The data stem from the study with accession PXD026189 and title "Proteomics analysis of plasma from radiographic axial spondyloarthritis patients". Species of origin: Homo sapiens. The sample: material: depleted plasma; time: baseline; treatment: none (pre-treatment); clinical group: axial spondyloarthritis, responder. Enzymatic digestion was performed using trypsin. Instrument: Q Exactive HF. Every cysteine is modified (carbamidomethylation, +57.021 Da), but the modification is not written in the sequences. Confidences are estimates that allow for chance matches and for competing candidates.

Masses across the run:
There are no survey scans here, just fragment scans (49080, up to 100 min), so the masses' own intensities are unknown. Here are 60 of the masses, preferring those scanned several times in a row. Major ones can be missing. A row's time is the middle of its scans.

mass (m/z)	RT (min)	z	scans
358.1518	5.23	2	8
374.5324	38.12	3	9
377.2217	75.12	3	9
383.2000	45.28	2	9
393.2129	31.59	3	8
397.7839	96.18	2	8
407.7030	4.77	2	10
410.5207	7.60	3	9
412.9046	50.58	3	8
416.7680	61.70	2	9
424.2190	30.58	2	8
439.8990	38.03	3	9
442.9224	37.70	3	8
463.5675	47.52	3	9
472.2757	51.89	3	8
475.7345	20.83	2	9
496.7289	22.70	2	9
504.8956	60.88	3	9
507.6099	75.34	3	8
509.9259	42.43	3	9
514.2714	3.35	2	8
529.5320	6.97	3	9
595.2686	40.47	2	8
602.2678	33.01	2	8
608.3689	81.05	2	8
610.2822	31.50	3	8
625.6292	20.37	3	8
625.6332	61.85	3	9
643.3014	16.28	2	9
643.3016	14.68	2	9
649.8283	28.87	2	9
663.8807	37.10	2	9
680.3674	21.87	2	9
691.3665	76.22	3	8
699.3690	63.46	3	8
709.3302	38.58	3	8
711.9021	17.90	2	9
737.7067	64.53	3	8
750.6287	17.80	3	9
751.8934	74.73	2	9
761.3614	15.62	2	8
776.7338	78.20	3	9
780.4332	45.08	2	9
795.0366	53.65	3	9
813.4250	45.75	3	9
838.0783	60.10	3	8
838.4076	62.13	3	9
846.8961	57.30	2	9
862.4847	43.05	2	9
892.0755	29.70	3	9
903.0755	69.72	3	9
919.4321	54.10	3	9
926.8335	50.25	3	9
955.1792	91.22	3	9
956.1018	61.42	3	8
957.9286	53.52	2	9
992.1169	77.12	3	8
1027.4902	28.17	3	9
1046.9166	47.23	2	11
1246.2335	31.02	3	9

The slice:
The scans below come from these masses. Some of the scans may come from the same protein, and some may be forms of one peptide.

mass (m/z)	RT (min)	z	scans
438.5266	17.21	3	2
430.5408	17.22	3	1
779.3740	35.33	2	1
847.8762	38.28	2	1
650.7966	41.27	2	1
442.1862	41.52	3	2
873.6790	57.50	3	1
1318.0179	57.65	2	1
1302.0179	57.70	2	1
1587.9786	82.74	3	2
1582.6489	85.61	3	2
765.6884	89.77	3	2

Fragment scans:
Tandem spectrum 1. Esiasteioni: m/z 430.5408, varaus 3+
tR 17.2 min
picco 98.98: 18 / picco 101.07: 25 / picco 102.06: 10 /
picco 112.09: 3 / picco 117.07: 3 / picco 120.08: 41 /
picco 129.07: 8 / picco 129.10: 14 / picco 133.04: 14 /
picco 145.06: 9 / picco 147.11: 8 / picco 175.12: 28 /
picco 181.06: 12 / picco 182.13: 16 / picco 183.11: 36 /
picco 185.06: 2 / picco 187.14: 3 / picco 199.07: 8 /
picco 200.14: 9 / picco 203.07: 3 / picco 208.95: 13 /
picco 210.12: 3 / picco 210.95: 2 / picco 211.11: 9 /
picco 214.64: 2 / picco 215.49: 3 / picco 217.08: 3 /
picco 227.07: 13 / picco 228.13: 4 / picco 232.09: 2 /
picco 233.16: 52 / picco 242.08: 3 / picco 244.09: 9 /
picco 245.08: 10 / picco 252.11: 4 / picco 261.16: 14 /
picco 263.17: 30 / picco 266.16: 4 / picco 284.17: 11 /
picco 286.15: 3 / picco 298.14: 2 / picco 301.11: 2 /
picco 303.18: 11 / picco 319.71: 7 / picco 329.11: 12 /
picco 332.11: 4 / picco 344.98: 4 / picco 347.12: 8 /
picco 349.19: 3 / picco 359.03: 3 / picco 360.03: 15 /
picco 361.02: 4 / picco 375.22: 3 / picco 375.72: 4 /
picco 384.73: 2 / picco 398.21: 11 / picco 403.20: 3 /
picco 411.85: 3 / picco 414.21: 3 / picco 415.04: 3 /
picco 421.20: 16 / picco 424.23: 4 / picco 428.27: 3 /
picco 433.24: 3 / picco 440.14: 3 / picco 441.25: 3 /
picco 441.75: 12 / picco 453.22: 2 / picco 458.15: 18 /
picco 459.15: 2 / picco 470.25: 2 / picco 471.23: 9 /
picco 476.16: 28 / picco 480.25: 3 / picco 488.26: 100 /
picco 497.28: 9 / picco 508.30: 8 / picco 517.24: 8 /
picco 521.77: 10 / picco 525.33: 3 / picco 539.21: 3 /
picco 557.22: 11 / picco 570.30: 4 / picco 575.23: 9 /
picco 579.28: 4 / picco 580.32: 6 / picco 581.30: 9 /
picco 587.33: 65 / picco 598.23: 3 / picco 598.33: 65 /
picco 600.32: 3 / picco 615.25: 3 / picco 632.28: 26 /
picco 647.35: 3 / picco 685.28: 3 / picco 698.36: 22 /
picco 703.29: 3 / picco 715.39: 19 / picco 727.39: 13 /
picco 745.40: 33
First choice: SGSDEVQVGQQR (0.99)
Source protein: Complement C3 (C3, P01024)
Peak identities: y4 = 488.26, y5 = 587.33, y1 = 175.12, b5 = 476.16, Imm-Q = 101.07, y6-17 = 698.36, y6 = 715.39, b5-18 = 458.15, b4-18 = 329.11, y2 = 303.18, b6-18 = 557.22, Imm-E = 102.06, b6 = 575.23, y4-17 = 471.23, b2 = 145.06, b4 = 347.12, int(SDE) = 332.11, y5-17 = 570.30, y3-17 = 414.21, b7 = 703.29, a2 = 117.07, y2-17 = 286.15, b7-18 = 685.28, Imm-R-17 = 112.09, y4-18 = 470.25, b3 = 232.09

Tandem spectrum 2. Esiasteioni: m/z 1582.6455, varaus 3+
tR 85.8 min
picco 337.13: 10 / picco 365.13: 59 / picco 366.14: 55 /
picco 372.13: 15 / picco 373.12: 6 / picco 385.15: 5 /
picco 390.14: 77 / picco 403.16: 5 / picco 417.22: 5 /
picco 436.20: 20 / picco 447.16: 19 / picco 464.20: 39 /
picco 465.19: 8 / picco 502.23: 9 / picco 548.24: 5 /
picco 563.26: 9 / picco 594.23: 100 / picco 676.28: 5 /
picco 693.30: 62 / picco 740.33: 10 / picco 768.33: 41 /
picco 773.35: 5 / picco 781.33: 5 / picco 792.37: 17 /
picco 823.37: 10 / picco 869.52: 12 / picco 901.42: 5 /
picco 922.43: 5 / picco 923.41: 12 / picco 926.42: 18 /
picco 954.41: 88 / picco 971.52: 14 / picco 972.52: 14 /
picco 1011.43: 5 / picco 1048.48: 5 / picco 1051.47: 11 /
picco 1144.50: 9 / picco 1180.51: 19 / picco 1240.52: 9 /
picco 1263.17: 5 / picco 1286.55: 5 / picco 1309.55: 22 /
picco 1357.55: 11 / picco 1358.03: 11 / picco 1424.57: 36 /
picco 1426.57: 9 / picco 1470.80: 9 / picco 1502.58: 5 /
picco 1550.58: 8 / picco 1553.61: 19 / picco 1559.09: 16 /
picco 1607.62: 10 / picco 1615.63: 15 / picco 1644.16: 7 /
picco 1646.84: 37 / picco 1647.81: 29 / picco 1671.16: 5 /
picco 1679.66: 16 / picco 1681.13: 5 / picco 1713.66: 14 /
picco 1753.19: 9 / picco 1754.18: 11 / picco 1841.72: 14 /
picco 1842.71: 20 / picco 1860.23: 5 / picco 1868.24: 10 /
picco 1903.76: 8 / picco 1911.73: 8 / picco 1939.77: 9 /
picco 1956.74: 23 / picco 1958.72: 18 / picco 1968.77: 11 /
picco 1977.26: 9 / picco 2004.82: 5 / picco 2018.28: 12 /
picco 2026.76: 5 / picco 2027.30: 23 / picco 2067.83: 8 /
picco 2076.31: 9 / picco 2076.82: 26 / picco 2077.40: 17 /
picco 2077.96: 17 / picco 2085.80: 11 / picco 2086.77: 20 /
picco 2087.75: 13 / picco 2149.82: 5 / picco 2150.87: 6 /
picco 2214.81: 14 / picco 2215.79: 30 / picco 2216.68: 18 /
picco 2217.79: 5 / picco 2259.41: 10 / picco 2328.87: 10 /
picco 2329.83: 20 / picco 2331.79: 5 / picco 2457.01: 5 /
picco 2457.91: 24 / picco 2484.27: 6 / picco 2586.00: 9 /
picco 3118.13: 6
First choice: DTWVEHWPEEDECQDEEN(deam)QKQCQDLGAFTESMVVFGCPN via the M+1 peak (0.90)
Source protein: Complement C3 (C3, P01024)
Peak identities: y5 = 594.23, b7 = 954.41, y3 = 390.14, y6 = 693.30, int(FGC) = 365.13, b6 = 768.33, int(VFGC) = 464.20, b11 = 1424.57, b17 iso1 = 2215.79, b34(2+) iso1 = 2076.82, b19 = 2457.91, b15 = 1956.74, b10 = 1309.55, b18 = 2329.83, b14 iso1 = 1842.71, y4 = 447.16, b12 = 1553.61, b9 = 1180.51, a7 = 926.42, y7 = 792.37, b27(2+) = 1679.66, b24(2+) = 1559.09, y3-18 = 372.13, b25(2+) = 1615.63, b17 = 2214.81, b13 = 1713.66, b14 = 1841.72, b33-17(2+) = 2018.28, y8 = 923.41, b32-17(2+) = 1968.77, b8 = 1051.47, b21(2+) = 1357.55, b16 = 2085.80, a6 = 740.33, b30(2+) = 1868.24, b32(2+) = 1977.26, y11 = 1240.52, b34(2+) = 2076.31, b4 = 502.23, b20 = 2586.00, y20(2+) = 1144.50, b28(2+) = 1753.19, b31(2+) = 1911.73, int(FTES) = 465.19, b24-17(2+) = 1550.58, b34-17(2+) = 2067.83, b26(2+) = 1644.16, y3-17 = 373.12, b3 = 403.16, b27-17(2+) = 1671.16, b3-18 = 385.15, int(SMVV) = 417.22, y6-17 = 676.28

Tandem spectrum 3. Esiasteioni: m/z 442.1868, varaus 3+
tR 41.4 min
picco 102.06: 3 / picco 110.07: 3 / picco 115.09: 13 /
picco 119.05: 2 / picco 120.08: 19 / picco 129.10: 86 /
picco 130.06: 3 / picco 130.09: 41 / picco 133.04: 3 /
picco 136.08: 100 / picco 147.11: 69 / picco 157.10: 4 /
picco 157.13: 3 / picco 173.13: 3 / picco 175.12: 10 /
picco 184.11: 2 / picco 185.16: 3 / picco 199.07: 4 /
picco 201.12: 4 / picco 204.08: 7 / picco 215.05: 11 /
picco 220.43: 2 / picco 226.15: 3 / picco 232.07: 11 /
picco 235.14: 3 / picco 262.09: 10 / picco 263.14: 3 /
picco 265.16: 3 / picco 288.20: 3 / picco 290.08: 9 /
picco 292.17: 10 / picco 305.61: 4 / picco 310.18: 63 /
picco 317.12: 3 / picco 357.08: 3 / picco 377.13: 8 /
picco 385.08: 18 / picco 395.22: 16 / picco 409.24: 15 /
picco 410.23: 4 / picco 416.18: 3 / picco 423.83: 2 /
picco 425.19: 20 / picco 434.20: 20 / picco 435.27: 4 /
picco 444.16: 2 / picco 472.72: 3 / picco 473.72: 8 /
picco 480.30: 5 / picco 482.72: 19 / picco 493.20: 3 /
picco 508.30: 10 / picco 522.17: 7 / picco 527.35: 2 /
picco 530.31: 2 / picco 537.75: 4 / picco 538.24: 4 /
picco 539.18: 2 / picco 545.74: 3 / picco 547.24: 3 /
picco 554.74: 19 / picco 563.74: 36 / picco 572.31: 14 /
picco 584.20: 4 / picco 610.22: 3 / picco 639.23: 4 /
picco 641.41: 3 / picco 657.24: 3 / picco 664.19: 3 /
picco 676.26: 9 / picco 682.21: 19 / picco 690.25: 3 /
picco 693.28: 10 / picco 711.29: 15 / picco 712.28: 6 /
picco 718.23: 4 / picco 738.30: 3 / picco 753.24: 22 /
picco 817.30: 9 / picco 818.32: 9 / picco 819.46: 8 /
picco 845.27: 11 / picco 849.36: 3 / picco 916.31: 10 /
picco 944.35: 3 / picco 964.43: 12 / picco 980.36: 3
First choice: ACEPGVDYVYK and an aluminium ion in place of three protons (+23.958 Da), position not fixed by the fragments (0.90)
Source protein: Complement C3 (C3, P01024)
Peak identities: Imm-Y = 136.08, y1-18 = 129.10, y1 = 147.11, y2 = 310.18, y1-17 = 130.09, b7 = 753.24, y7(2+) = 434.20, y7-18(2+) = 425.19, y8(2+) = 482.72, y3 = 409.24, y5 = 711.29, y4 = 572.31, y8 = 964.43, b2 = 232.07, int(CE-28) = 262.09, y5-18 = 693.28, y2-18 = 292.17, b8 = 916.31, int(CE) = 290.08, y8-18(2+) = 473.72, a2 = 204.08, int(GV) = 157.10, y9-18(2+) = 538.24, Imm-C(cam) = 133.04, int(YV-28) = 235.14, int(YV) = 263.14, Imm-E = 102.06, y9(2+) = 547.24, y7-18 = 849.36

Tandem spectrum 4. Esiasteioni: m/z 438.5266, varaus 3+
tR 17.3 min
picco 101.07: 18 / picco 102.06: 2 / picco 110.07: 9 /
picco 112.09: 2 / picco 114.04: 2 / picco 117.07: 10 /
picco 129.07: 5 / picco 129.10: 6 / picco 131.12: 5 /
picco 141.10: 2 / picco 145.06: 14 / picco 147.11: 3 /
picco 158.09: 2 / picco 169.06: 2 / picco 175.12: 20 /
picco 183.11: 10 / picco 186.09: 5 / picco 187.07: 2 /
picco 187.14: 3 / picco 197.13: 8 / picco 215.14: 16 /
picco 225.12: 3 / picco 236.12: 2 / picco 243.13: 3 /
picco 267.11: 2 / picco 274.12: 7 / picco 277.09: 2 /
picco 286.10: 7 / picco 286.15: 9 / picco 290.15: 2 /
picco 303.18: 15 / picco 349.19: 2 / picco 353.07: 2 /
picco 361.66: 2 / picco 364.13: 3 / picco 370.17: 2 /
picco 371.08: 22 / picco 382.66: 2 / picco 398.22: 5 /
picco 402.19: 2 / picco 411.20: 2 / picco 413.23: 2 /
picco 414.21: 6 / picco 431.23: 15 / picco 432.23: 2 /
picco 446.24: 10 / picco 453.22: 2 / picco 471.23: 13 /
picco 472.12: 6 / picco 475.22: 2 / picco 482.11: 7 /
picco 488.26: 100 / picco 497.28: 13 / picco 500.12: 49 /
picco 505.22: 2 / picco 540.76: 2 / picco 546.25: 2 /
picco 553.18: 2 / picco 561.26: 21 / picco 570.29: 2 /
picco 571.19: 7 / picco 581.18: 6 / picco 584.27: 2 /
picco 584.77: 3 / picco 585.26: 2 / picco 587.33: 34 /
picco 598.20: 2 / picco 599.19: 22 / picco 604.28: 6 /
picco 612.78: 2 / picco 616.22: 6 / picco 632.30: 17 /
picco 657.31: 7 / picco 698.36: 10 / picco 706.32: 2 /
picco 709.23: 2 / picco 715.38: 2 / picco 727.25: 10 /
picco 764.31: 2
Compared with scan 1, this peptide measures about 23.96 Da heavier. The peaks in common include scan 1's b2, y1, y2, y4, y5 and y6. Moved by the same mass: that scan's b4 to 371.08, b5 to 500.12, b6 to 599.19, b7 to 727.25.
First choice: SGSDEVQVGQQR with an aluminium ion in place of three protons (+23.958 Da) (unlocalised) (0.90)
Source protein: Complement C3 (C3, P01024)
Peak identities: y4 = 488.26, b5 = 500.12, y5 = 587.33, b4 = 371.08, b6 = 599.19, y1 = 175.12, Imm-Q = 101.07, y3 = 431.23, y2 = 303.18, b2 = 145.06, y4-17 = 471.23, a2 = 117.07, b7 = 727.25, y6-17 = 698.36, y2-17 = 286.15, b5-18 = 482.11, a6 = 571.19, a5 = 472.12, y3-17 = 414.21, b6-18 = 581.18, int(GQ) = 186.09, y3-18 = 413.23, Imm-R-17 = 112.09, y1-17 = 158.09, y6 = 715.38, Imm-E = 102.06, y5-17 = 570.29, b4-18 = 353.07, y10(2+) = 585.26, y4-17(2+) = 236.12, b7-18 = 709.23

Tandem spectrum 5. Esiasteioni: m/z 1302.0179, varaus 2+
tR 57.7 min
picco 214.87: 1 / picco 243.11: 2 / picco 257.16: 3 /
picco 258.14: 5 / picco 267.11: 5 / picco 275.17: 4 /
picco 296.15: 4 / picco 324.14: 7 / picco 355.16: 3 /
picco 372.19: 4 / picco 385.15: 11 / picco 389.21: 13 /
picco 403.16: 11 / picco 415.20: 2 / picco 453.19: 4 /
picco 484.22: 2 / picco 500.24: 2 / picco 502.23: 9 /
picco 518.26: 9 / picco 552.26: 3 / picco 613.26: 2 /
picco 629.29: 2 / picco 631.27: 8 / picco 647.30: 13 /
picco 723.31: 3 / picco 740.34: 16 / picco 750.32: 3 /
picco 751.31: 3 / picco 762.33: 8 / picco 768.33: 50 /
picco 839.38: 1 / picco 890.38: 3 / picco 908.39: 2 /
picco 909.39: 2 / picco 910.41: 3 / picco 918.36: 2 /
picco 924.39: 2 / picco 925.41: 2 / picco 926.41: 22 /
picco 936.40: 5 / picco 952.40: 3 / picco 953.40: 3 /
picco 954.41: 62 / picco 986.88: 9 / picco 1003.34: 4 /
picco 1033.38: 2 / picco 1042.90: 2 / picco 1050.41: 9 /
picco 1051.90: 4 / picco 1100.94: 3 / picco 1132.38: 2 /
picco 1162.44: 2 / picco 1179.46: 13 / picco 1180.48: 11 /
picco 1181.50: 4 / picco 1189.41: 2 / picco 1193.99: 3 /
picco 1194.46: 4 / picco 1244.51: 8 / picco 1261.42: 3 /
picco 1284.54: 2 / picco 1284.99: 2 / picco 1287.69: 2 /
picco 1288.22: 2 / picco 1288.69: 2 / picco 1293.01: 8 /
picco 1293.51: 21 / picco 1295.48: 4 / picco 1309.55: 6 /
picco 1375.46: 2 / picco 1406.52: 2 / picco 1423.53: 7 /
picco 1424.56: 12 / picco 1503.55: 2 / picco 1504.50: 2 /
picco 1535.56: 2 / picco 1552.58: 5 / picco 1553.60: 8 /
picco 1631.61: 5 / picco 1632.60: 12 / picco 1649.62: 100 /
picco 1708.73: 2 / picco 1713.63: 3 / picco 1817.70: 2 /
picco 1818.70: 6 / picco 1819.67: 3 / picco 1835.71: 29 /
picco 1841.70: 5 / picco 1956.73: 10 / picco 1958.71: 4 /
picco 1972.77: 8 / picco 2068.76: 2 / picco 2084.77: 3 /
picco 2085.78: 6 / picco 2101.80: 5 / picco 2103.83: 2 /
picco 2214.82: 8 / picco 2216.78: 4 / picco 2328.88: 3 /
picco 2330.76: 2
First choice: DTWVEHWPEEDECQDEENQK (0.99)
Source protein: Complement C3 (C3, P01024)
Peak identities: y13 = 1649.62, b7 = 954.41, b6 = 768.33, y14 = 1835.71, a7 = 926.41, parent-17(2+) = 1293.51, a6 = 740.34, y5 = 647.30, y3 = 389.21, y9 = 1179.46, y13-17 = 1632.60, b11 = 1424.56, b3 = 403.16, b3-18 = 385.15, b15 = 1956.73, b4 = 502.23, y15(2+) = 986.88, y4 = 518.26, y8 = 1050.41, y6 = 762.33, b5 = 631.27, y19(2+) = 1244.51, b12 = 1553.60, b17 = 2214.82, y15 = 1972.77, parent-18(2+) = 1293.01, int(HW) = 324.14, y11 = 1423.53, b16 = 2085.78, b10 = 1309.55, y13-18 = 1631.61, y16 = 2101.80, b14 = 1841.70, int(EH) = 267.11, b7-18 = 936.40, y12 = 1552.58, y2-17 = 258.14, int(EHW) = 453.19, y3-17 = 372.19, y2 = 275.17, int(HW-28) = 296.15, b18 = 2328.88, y2-18 = 257.16, y7 = 890.38, b6-18 = 750.32, y17(2+) = 1100.94, b13 = 1713.63, y18(2+) = 1193.99, y16-17 = 2084.77, int(WVEH) = 552.26, b5-18 = 613.26, y14-18 = 1817.70, int(NQ) = 243.11, y4-18 = 500.24, y16-17(2+) = 1042.90, y8-17 = 1033.38, y14(2+) = 918.36, y9-17 = 1162.44, int(WVE) = 415.20, y5-18 = 629.29, y11-17 = 1406.52, b16-17 = 2068.76, b4-18 = 484.22, y12-17 = 1535.56

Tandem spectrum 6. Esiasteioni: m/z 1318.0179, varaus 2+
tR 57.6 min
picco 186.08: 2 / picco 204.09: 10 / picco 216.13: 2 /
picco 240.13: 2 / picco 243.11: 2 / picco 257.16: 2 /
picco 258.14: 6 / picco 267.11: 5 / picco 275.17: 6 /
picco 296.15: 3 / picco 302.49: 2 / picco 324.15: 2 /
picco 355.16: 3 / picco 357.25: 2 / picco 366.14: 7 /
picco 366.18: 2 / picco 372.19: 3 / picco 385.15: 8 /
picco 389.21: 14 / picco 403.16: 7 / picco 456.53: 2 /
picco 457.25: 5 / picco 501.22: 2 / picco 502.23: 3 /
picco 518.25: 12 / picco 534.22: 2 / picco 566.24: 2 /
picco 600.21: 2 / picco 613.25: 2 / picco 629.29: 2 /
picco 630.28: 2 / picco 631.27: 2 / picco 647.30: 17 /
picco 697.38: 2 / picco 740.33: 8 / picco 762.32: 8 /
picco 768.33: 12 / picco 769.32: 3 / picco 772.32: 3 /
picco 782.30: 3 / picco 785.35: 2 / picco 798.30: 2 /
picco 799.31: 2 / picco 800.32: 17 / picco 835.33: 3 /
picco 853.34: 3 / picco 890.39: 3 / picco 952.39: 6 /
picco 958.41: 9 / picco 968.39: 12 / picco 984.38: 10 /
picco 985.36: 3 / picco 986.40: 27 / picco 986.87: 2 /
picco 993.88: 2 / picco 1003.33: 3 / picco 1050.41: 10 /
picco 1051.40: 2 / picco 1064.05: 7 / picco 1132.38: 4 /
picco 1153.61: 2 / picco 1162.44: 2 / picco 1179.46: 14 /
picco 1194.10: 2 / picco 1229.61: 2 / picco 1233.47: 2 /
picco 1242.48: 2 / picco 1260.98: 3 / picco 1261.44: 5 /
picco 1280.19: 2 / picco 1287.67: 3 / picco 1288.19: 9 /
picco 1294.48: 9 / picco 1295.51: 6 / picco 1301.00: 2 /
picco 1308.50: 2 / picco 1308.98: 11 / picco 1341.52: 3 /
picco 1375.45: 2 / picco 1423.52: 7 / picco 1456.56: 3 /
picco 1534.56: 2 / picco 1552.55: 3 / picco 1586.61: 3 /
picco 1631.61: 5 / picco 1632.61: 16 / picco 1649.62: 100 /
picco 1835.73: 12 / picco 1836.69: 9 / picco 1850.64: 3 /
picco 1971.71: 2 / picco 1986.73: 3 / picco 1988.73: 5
First choice: no peptide assigned

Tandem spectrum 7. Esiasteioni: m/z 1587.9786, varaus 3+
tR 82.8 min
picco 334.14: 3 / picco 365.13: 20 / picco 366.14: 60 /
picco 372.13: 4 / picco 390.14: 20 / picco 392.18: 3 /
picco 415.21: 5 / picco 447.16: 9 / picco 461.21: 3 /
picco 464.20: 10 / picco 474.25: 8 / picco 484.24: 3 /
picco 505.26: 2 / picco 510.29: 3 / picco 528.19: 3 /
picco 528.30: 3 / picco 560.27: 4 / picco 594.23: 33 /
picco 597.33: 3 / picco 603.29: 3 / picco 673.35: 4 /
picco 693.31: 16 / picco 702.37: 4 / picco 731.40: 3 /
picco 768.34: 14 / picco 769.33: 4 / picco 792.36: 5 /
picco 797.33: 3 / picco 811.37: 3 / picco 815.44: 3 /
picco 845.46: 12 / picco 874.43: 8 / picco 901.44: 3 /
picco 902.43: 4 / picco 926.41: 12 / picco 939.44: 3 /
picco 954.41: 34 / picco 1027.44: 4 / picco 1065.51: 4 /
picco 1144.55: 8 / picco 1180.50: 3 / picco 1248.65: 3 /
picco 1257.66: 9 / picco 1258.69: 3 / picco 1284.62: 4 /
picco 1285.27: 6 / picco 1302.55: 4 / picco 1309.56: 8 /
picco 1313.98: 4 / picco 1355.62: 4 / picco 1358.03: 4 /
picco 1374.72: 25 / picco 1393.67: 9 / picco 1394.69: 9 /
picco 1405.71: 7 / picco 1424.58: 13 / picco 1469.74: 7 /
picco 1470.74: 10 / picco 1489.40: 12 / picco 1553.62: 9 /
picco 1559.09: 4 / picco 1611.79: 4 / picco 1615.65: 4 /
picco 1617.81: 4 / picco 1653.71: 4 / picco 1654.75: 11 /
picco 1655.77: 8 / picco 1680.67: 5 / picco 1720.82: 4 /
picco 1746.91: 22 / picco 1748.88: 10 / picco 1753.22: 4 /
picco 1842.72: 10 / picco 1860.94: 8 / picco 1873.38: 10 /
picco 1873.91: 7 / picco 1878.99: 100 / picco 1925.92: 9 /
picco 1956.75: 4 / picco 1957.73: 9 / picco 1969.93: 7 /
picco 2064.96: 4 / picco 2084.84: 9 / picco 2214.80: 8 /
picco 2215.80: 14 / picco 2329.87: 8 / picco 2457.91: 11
First choice: DTWVEHWPEEDECQ(deam)DEENQKQCQDLGAFTESM(ox)VVFGCPN via the M+1 peak (0.85)
Source protein: Complement C3 (C3, P01024)
Peak identities: b7 = 954.41, y5 = 594.23, y3 = 390.14, int(FGC) = 365.13, y6 = 693.31, b6 = 768.34, b17 = 2215.80, b11 = 1424.58, b19 = 2457.91, int(VFGC) = 464.20, b14 = 1842.72, b12 = 1553.62, b15 = 1957.73, y4 = 447.16, b10 = 1309.56, b18 = 2329.87, y7 = 792.36, b25(2+) = 1615.65, y3-18 = 372.13, b28(2+) = 1753.22, b24(2+) = 1559.09, b9 = 1180.50, int(SM(ox)V) = 334.14

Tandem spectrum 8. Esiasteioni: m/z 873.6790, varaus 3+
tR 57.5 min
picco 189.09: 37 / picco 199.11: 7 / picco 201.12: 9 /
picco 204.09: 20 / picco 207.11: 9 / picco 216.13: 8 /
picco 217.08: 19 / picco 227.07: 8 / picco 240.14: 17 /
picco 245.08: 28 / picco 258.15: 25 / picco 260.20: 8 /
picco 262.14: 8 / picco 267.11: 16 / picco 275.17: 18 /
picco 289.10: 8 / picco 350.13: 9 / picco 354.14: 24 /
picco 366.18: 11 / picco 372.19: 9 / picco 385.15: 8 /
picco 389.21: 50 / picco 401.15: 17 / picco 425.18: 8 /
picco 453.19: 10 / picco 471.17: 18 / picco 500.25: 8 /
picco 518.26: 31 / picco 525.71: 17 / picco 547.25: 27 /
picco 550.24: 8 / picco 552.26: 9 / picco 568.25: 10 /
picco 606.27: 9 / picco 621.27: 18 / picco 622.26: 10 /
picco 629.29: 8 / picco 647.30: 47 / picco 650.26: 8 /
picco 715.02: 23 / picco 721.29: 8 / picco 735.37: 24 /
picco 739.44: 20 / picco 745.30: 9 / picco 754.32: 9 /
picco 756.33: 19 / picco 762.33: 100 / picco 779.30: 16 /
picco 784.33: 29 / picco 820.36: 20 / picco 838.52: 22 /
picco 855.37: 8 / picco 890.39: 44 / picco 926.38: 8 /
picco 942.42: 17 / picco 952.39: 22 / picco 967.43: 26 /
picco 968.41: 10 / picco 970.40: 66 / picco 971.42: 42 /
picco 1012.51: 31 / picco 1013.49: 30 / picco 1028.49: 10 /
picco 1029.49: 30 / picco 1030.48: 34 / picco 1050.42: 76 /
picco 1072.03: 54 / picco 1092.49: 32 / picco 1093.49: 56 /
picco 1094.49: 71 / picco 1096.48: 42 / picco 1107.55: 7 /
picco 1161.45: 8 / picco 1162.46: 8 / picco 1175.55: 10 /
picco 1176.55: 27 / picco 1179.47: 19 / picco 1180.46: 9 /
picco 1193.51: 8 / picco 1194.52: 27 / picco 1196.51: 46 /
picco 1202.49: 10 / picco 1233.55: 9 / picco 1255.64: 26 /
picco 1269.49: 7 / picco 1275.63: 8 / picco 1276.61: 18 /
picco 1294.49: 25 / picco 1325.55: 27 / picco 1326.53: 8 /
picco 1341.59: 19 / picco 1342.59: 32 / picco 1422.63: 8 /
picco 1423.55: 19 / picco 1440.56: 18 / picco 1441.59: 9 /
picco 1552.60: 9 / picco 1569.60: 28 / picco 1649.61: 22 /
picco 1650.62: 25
Compared with scan 5, this peptide measures about 15.99 Da heavier. The peaks in common include that scan's y5, y6, y7, y8, y9, y11, y12 and y13. Shifted by that mass: that scan's b6 to 784.33, b7 to 970.40, b10 to 1325.55, b11 to 1440.56, b12 to 1569.60.
First choice: DTW(ox)VEHWPEEDECQDEENQK (0.75)
Source protein: Complement C3 (C3, P01024), if the peptide is right
Peak identities: y6 = 762.33, y8 = 1050.42, b7 = 970.40, y3 = 389.21, y5 = 647.30, b9 = 1196.51, y7 = 890.39, a2 = 189.09, y4 = 518.26, b6 = 784.33, int(ED) = 245.08, b12 = 1569.60, b10 = 1325.55, y2-17 = 258.15, y10 = 1294.49, y13 iso1 = 1650.62, y13 = 1649.61, b7-18 = 952.39, y11 = 1423.55, b2 = 217.08, y9 = 1179.47, a6 = 756.33, b11 = 1440.56, int(PEED) = 471.17, y2 = 275.17, b3-18 = 401.15, y8(2+) = 525.71, int(EH) = 267.11, int(VEH) = 366.18, int(W(ox)VEH) = 568.25, int(EHW) = 453.19, int(VEHW) = 552.26, y3-17 = 372.19, y12 = 1552.60, y6-17 = 745.30, int(CQ) = 289.10, int(ED-18) = 227.07, y5-18 = 629.29, int(EHWP) = 550.24, y9-18 = 1161.45, y4-18 = 500.25

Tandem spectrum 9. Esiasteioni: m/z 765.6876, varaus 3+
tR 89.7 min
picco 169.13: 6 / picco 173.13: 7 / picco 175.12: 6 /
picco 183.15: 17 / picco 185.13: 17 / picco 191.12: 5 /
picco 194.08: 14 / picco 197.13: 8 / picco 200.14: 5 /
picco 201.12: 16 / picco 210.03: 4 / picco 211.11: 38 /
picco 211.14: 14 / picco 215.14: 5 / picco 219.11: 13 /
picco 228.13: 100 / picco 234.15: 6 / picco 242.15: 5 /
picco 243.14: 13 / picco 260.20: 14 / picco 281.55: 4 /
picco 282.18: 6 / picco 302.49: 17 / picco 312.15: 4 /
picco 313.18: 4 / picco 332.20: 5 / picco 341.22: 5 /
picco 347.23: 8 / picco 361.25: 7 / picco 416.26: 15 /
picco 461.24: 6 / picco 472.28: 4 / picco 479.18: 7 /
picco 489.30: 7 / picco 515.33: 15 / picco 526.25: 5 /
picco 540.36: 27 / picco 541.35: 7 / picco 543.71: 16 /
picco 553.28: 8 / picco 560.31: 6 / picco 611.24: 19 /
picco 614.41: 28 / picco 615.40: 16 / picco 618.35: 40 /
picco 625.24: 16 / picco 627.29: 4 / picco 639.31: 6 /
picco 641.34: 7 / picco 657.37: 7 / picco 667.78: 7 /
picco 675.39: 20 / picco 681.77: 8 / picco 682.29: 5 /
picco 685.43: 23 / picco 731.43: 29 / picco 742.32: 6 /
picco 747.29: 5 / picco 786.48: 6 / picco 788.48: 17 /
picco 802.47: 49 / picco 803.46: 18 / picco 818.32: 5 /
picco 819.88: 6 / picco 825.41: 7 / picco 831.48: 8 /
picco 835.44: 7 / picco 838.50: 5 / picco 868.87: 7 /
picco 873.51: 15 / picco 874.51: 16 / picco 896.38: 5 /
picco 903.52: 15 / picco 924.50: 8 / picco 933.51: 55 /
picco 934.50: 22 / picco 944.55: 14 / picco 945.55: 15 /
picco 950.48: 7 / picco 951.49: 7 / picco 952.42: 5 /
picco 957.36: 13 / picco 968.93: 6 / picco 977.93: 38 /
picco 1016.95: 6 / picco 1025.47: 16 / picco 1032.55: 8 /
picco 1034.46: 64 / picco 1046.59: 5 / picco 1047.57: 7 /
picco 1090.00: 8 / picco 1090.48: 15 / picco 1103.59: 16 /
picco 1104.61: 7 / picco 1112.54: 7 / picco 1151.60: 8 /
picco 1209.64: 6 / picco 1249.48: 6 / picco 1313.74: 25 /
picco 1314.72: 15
First choice: VQLSNDFDEYIMAIEQTIK with a calcium ion in place of two protons (+37.947 Da); the site is not settled (0.90)
Source protein: Complement C3 (C3, P01024)
Peak identities: b2 = 228.13, y17(2+) = 1034.46, y8 = 933.51, y7 = 802.47, y5 = 618.35, y16(2+) = 977.93, b2-17 = 211.11, y6 = 731.43, y17-18(2+) = 1025.47, y2 = 260.20, b8 = 957.36, y18-17(2+) = 1090.00, y4 = 489.30, y3 = 361.25, y14-17(2+) = 868.87, b10 = 1249.48, y13(2+) = 819.88, y10 = 1209.64, b6-18 = 639.31, y16-18(2+) = 968.93, y9 = 1046.59, a2 = 200.14, b3 = 341.22, y4-17 = 472.28

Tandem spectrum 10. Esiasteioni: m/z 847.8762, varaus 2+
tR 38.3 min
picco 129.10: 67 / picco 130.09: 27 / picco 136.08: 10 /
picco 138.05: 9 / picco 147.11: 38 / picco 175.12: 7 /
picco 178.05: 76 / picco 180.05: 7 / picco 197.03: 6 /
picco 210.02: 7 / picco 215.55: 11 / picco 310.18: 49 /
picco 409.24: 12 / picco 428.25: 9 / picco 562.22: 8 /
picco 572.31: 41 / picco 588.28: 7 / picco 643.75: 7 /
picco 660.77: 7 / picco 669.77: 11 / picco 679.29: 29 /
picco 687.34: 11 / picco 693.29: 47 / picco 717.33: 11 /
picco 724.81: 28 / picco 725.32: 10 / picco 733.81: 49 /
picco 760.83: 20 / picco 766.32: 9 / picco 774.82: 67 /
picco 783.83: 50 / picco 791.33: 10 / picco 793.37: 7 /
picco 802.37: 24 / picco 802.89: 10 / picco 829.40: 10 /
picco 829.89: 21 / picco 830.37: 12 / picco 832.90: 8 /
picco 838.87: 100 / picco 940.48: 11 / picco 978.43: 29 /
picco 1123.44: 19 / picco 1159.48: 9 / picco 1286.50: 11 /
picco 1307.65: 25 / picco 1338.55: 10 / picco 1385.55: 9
Compared with scan 3, this peptide measures about 370.20 Da heavier. Shared peaks include scan 3's y1, y2, y3 and y4. Shifted by that mass: scan 3's b7 to 1123.44 (b10 here), b8 to 1286.50 (b11 here).
First choice: LDKACEPGVDYVYK with a calcium ion in place of two protons (+37.947 Da); the site is not settled (0.90)
Source protein: Complement C3 (C3, P01024)
Peak identities: parent-18(2+) = 838.87, y1-18 = 129.10, b13(2+) = 774.82, y2 = 310.18, y12(2+) = 733.81, b12(2+) = 693.29, y4 = 572.31, y1 = 147.11, y8 = 978.43, y12-18(2+) = 724.81, y1-17 = 130.09, b10 = 1123.44, y3 = 409.24, b6 = 717.33, y11(2+) = 669.77, b11 = 1286.50, y11 = 1338.55, Imm-Y = 136.08, y13(2+) = 791.33, b12 = 1385.55, b4 = 428.25, b13-17(2+) = 766.32, b10(2+) = 562.22, b11(2+) = 643.75, y11-18(2+) = 660.77, b5 = 588.28

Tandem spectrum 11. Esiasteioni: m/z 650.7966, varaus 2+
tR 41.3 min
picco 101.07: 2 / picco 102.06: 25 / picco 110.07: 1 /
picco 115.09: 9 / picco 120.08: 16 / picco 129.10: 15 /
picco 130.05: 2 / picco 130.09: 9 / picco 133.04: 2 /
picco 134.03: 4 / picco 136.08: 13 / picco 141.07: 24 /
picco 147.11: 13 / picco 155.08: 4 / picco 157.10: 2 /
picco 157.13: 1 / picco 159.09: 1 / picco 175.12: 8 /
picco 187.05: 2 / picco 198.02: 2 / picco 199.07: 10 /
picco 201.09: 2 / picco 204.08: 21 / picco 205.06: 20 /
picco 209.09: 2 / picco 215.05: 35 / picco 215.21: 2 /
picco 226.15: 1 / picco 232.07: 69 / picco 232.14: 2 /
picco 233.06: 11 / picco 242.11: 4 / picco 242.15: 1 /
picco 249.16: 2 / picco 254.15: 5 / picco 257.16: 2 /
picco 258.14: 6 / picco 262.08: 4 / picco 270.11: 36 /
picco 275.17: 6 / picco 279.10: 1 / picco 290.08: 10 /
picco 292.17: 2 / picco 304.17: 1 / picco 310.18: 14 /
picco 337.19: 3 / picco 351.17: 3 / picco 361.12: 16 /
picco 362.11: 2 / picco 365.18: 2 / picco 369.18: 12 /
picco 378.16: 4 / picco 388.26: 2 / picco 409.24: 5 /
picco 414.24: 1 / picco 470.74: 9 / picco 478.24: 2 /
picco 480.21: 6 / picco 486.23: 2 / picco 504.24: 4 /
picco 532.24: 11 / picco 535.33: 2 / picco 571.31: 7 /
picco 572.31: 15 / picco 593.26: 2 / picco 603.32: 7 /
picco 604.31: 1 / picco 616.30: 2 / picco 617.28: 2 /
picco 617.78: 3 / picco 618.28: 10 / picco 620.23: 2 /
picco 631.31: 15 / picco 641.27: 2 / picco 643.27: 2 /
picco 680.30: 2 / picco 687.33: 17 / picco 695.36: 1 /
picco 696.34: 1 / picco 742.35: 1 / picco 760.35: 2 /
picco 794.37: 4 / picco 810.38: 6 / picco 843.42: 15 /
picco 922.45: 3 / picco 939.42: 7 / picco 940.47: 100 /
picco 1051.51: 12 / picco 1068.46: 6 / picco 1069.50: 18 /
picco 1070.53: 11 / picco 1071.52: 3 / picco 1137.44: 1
Compared with scan 3, the neutral mass is about 23.96 Da lighter. Shared peaks include that scan's b2, y1, y2, y3 and y4. Moved by the same mass, divided by the ion's charge: scan 3's y5 to 687.33, y8 to 940.47, y8(2+) to 470.74.
First choice: ACEPGVDYVYK (0.99)
Source protein: Complement C3 (C3, P01024)
Peak identities: y8 = 940.47, b2 = 232.07, Imm-E = 102.06, a2 = 204.08, y5 = 687.33, b3 = 361.12, y4 = 572.31, int(PGVDYV) = 631.31, y7 = 843.42, y1-18 = 129.10, y2 = 310.18, y1 = 147.11, Imm-Y = 136.08, y9-18 = 1051.51, int(PGVD) = 369.18, int(PGVDY) = 532.24, int(CE) = 290.08, y8(2+) = 470.74, y1-17 = 130.09, int(PGV) = 254.15, y3 = 409.24, int(VDY) = 378.16, int(CE-28) = 262.08, int(PG) = 155.08, int(GV) = 157.10, Imm-C(cam) = 133.04, y2-18 = 292.17, int(DY) = 279.10

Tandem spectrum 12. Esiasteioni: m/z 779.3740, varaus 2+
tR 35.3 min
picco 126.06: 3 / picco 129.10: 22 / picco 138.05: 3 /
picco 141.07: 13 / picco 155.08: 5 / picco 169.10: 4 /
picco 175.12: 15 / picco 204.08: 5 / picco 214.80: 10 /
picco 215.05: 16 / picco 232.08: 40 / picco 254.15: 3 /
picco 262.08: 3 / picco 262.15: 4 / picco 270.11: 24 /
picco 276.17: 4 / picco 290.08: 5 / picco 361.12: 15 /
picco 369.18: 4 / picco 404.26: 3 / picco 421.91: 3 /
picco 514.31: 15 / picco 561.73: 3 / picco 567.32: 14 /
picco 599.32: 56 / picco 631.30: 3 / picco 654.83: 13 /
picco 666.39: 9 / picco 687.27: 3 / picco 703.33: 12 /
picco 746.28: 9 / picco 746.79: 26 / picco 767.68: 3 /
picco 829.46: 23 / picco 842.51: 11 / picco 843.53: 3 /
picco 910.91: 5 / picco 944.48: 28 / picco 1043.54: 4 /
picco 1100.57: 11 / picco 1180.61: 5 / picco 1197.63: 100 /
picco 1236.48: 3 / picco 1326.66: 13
Relative to scan 11, the neutral mass is about 257.15 Da heavier. The peaks in common include that scan's b2 and b3. Moved by the same mass: that scan's y1 to 404.26 (y3 here), y2 to 567.32 (y4 here), y3 to 666.39 (y5 here), y4 to 829.46 (y6 here), y5 to 944.48 (y7 here).
First choice: ACEPGVDYVYKTR (0.99)
Source protein: Complement C3 (C3, P01024)
Peak identities: y10 = 1197.63, y10(2+) = 599.32, b2 = 232.08, y7 = 944.48, y6 = 829.46, b3 = 361.12, y1 = 175.12, y4 = 567.32, y11-18(2+) = 654.83, y11 = 1326.66, y9 = 1100.57, y5 = 666.39, int(PG) = 155.08, a2 = 204.08, int(CE) = 290.08, int(PGVD) = 369.18, y8 = 1043.54, y2 = 276.17, y3 = 404.26, int(PGV) = 254.15, int(CE-28) = 262.08

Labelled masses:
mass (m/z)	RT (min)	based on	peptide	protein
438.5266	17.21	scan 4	SGSDEVQVGQQR and an aluminium ion in place of three protons (+23.958 Da), position not fixed by the fragments	C3
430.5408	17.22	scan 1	SGSDEVQVGQQR	C3
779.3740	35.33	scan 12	ACEPGVDYVYKTR	C3
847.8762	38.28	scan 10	LDKACEPGVDYVYK with a calcium ion in place of two protons (+37.947 Da) (unlocalised)	C3
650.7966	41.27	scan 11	ACEPGVDYVYK	C3
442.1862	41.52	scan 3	ACEPGVDYVYK plus an aluminium ion in place of three protons (+23.958 Da), site not determined	C3
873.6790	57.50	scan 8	DTW(ox)VEHWPEEDECQDEENQK (uncertain)	C3, if the peptide is right
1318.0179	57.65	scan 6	unassigned	-
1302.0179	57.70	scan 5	DTWVEHWPEEDECQDEENQK	C3
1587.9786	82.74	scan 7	DTWVEHWPEEDECQ(deam)DEENQKQCQDLGAFTESM(ox)VVFGCPN via the M+1 peak	C3
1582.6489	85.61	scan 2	DTWVEHWPEEDECQDEEN(deam)QKQCQDLGAFTESMVVFGCPN via the M+1 peak	C3
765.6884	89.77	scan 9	VQLSNDFDEYIMAIEQTIK, carrying a calcium ion in place of two protons (+37.947 Da) at an undetermined site	C3

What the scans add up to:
- Scans 1, 2, 3, 4, 5, 7, 9, 10, 11 and 12: 7 peptides of Complement C3 (C3, P01024). These scans cover residues 1533-1548, 1552-1582 and 1625-1663 of its 1663 residues. Scan 8 may belong here too.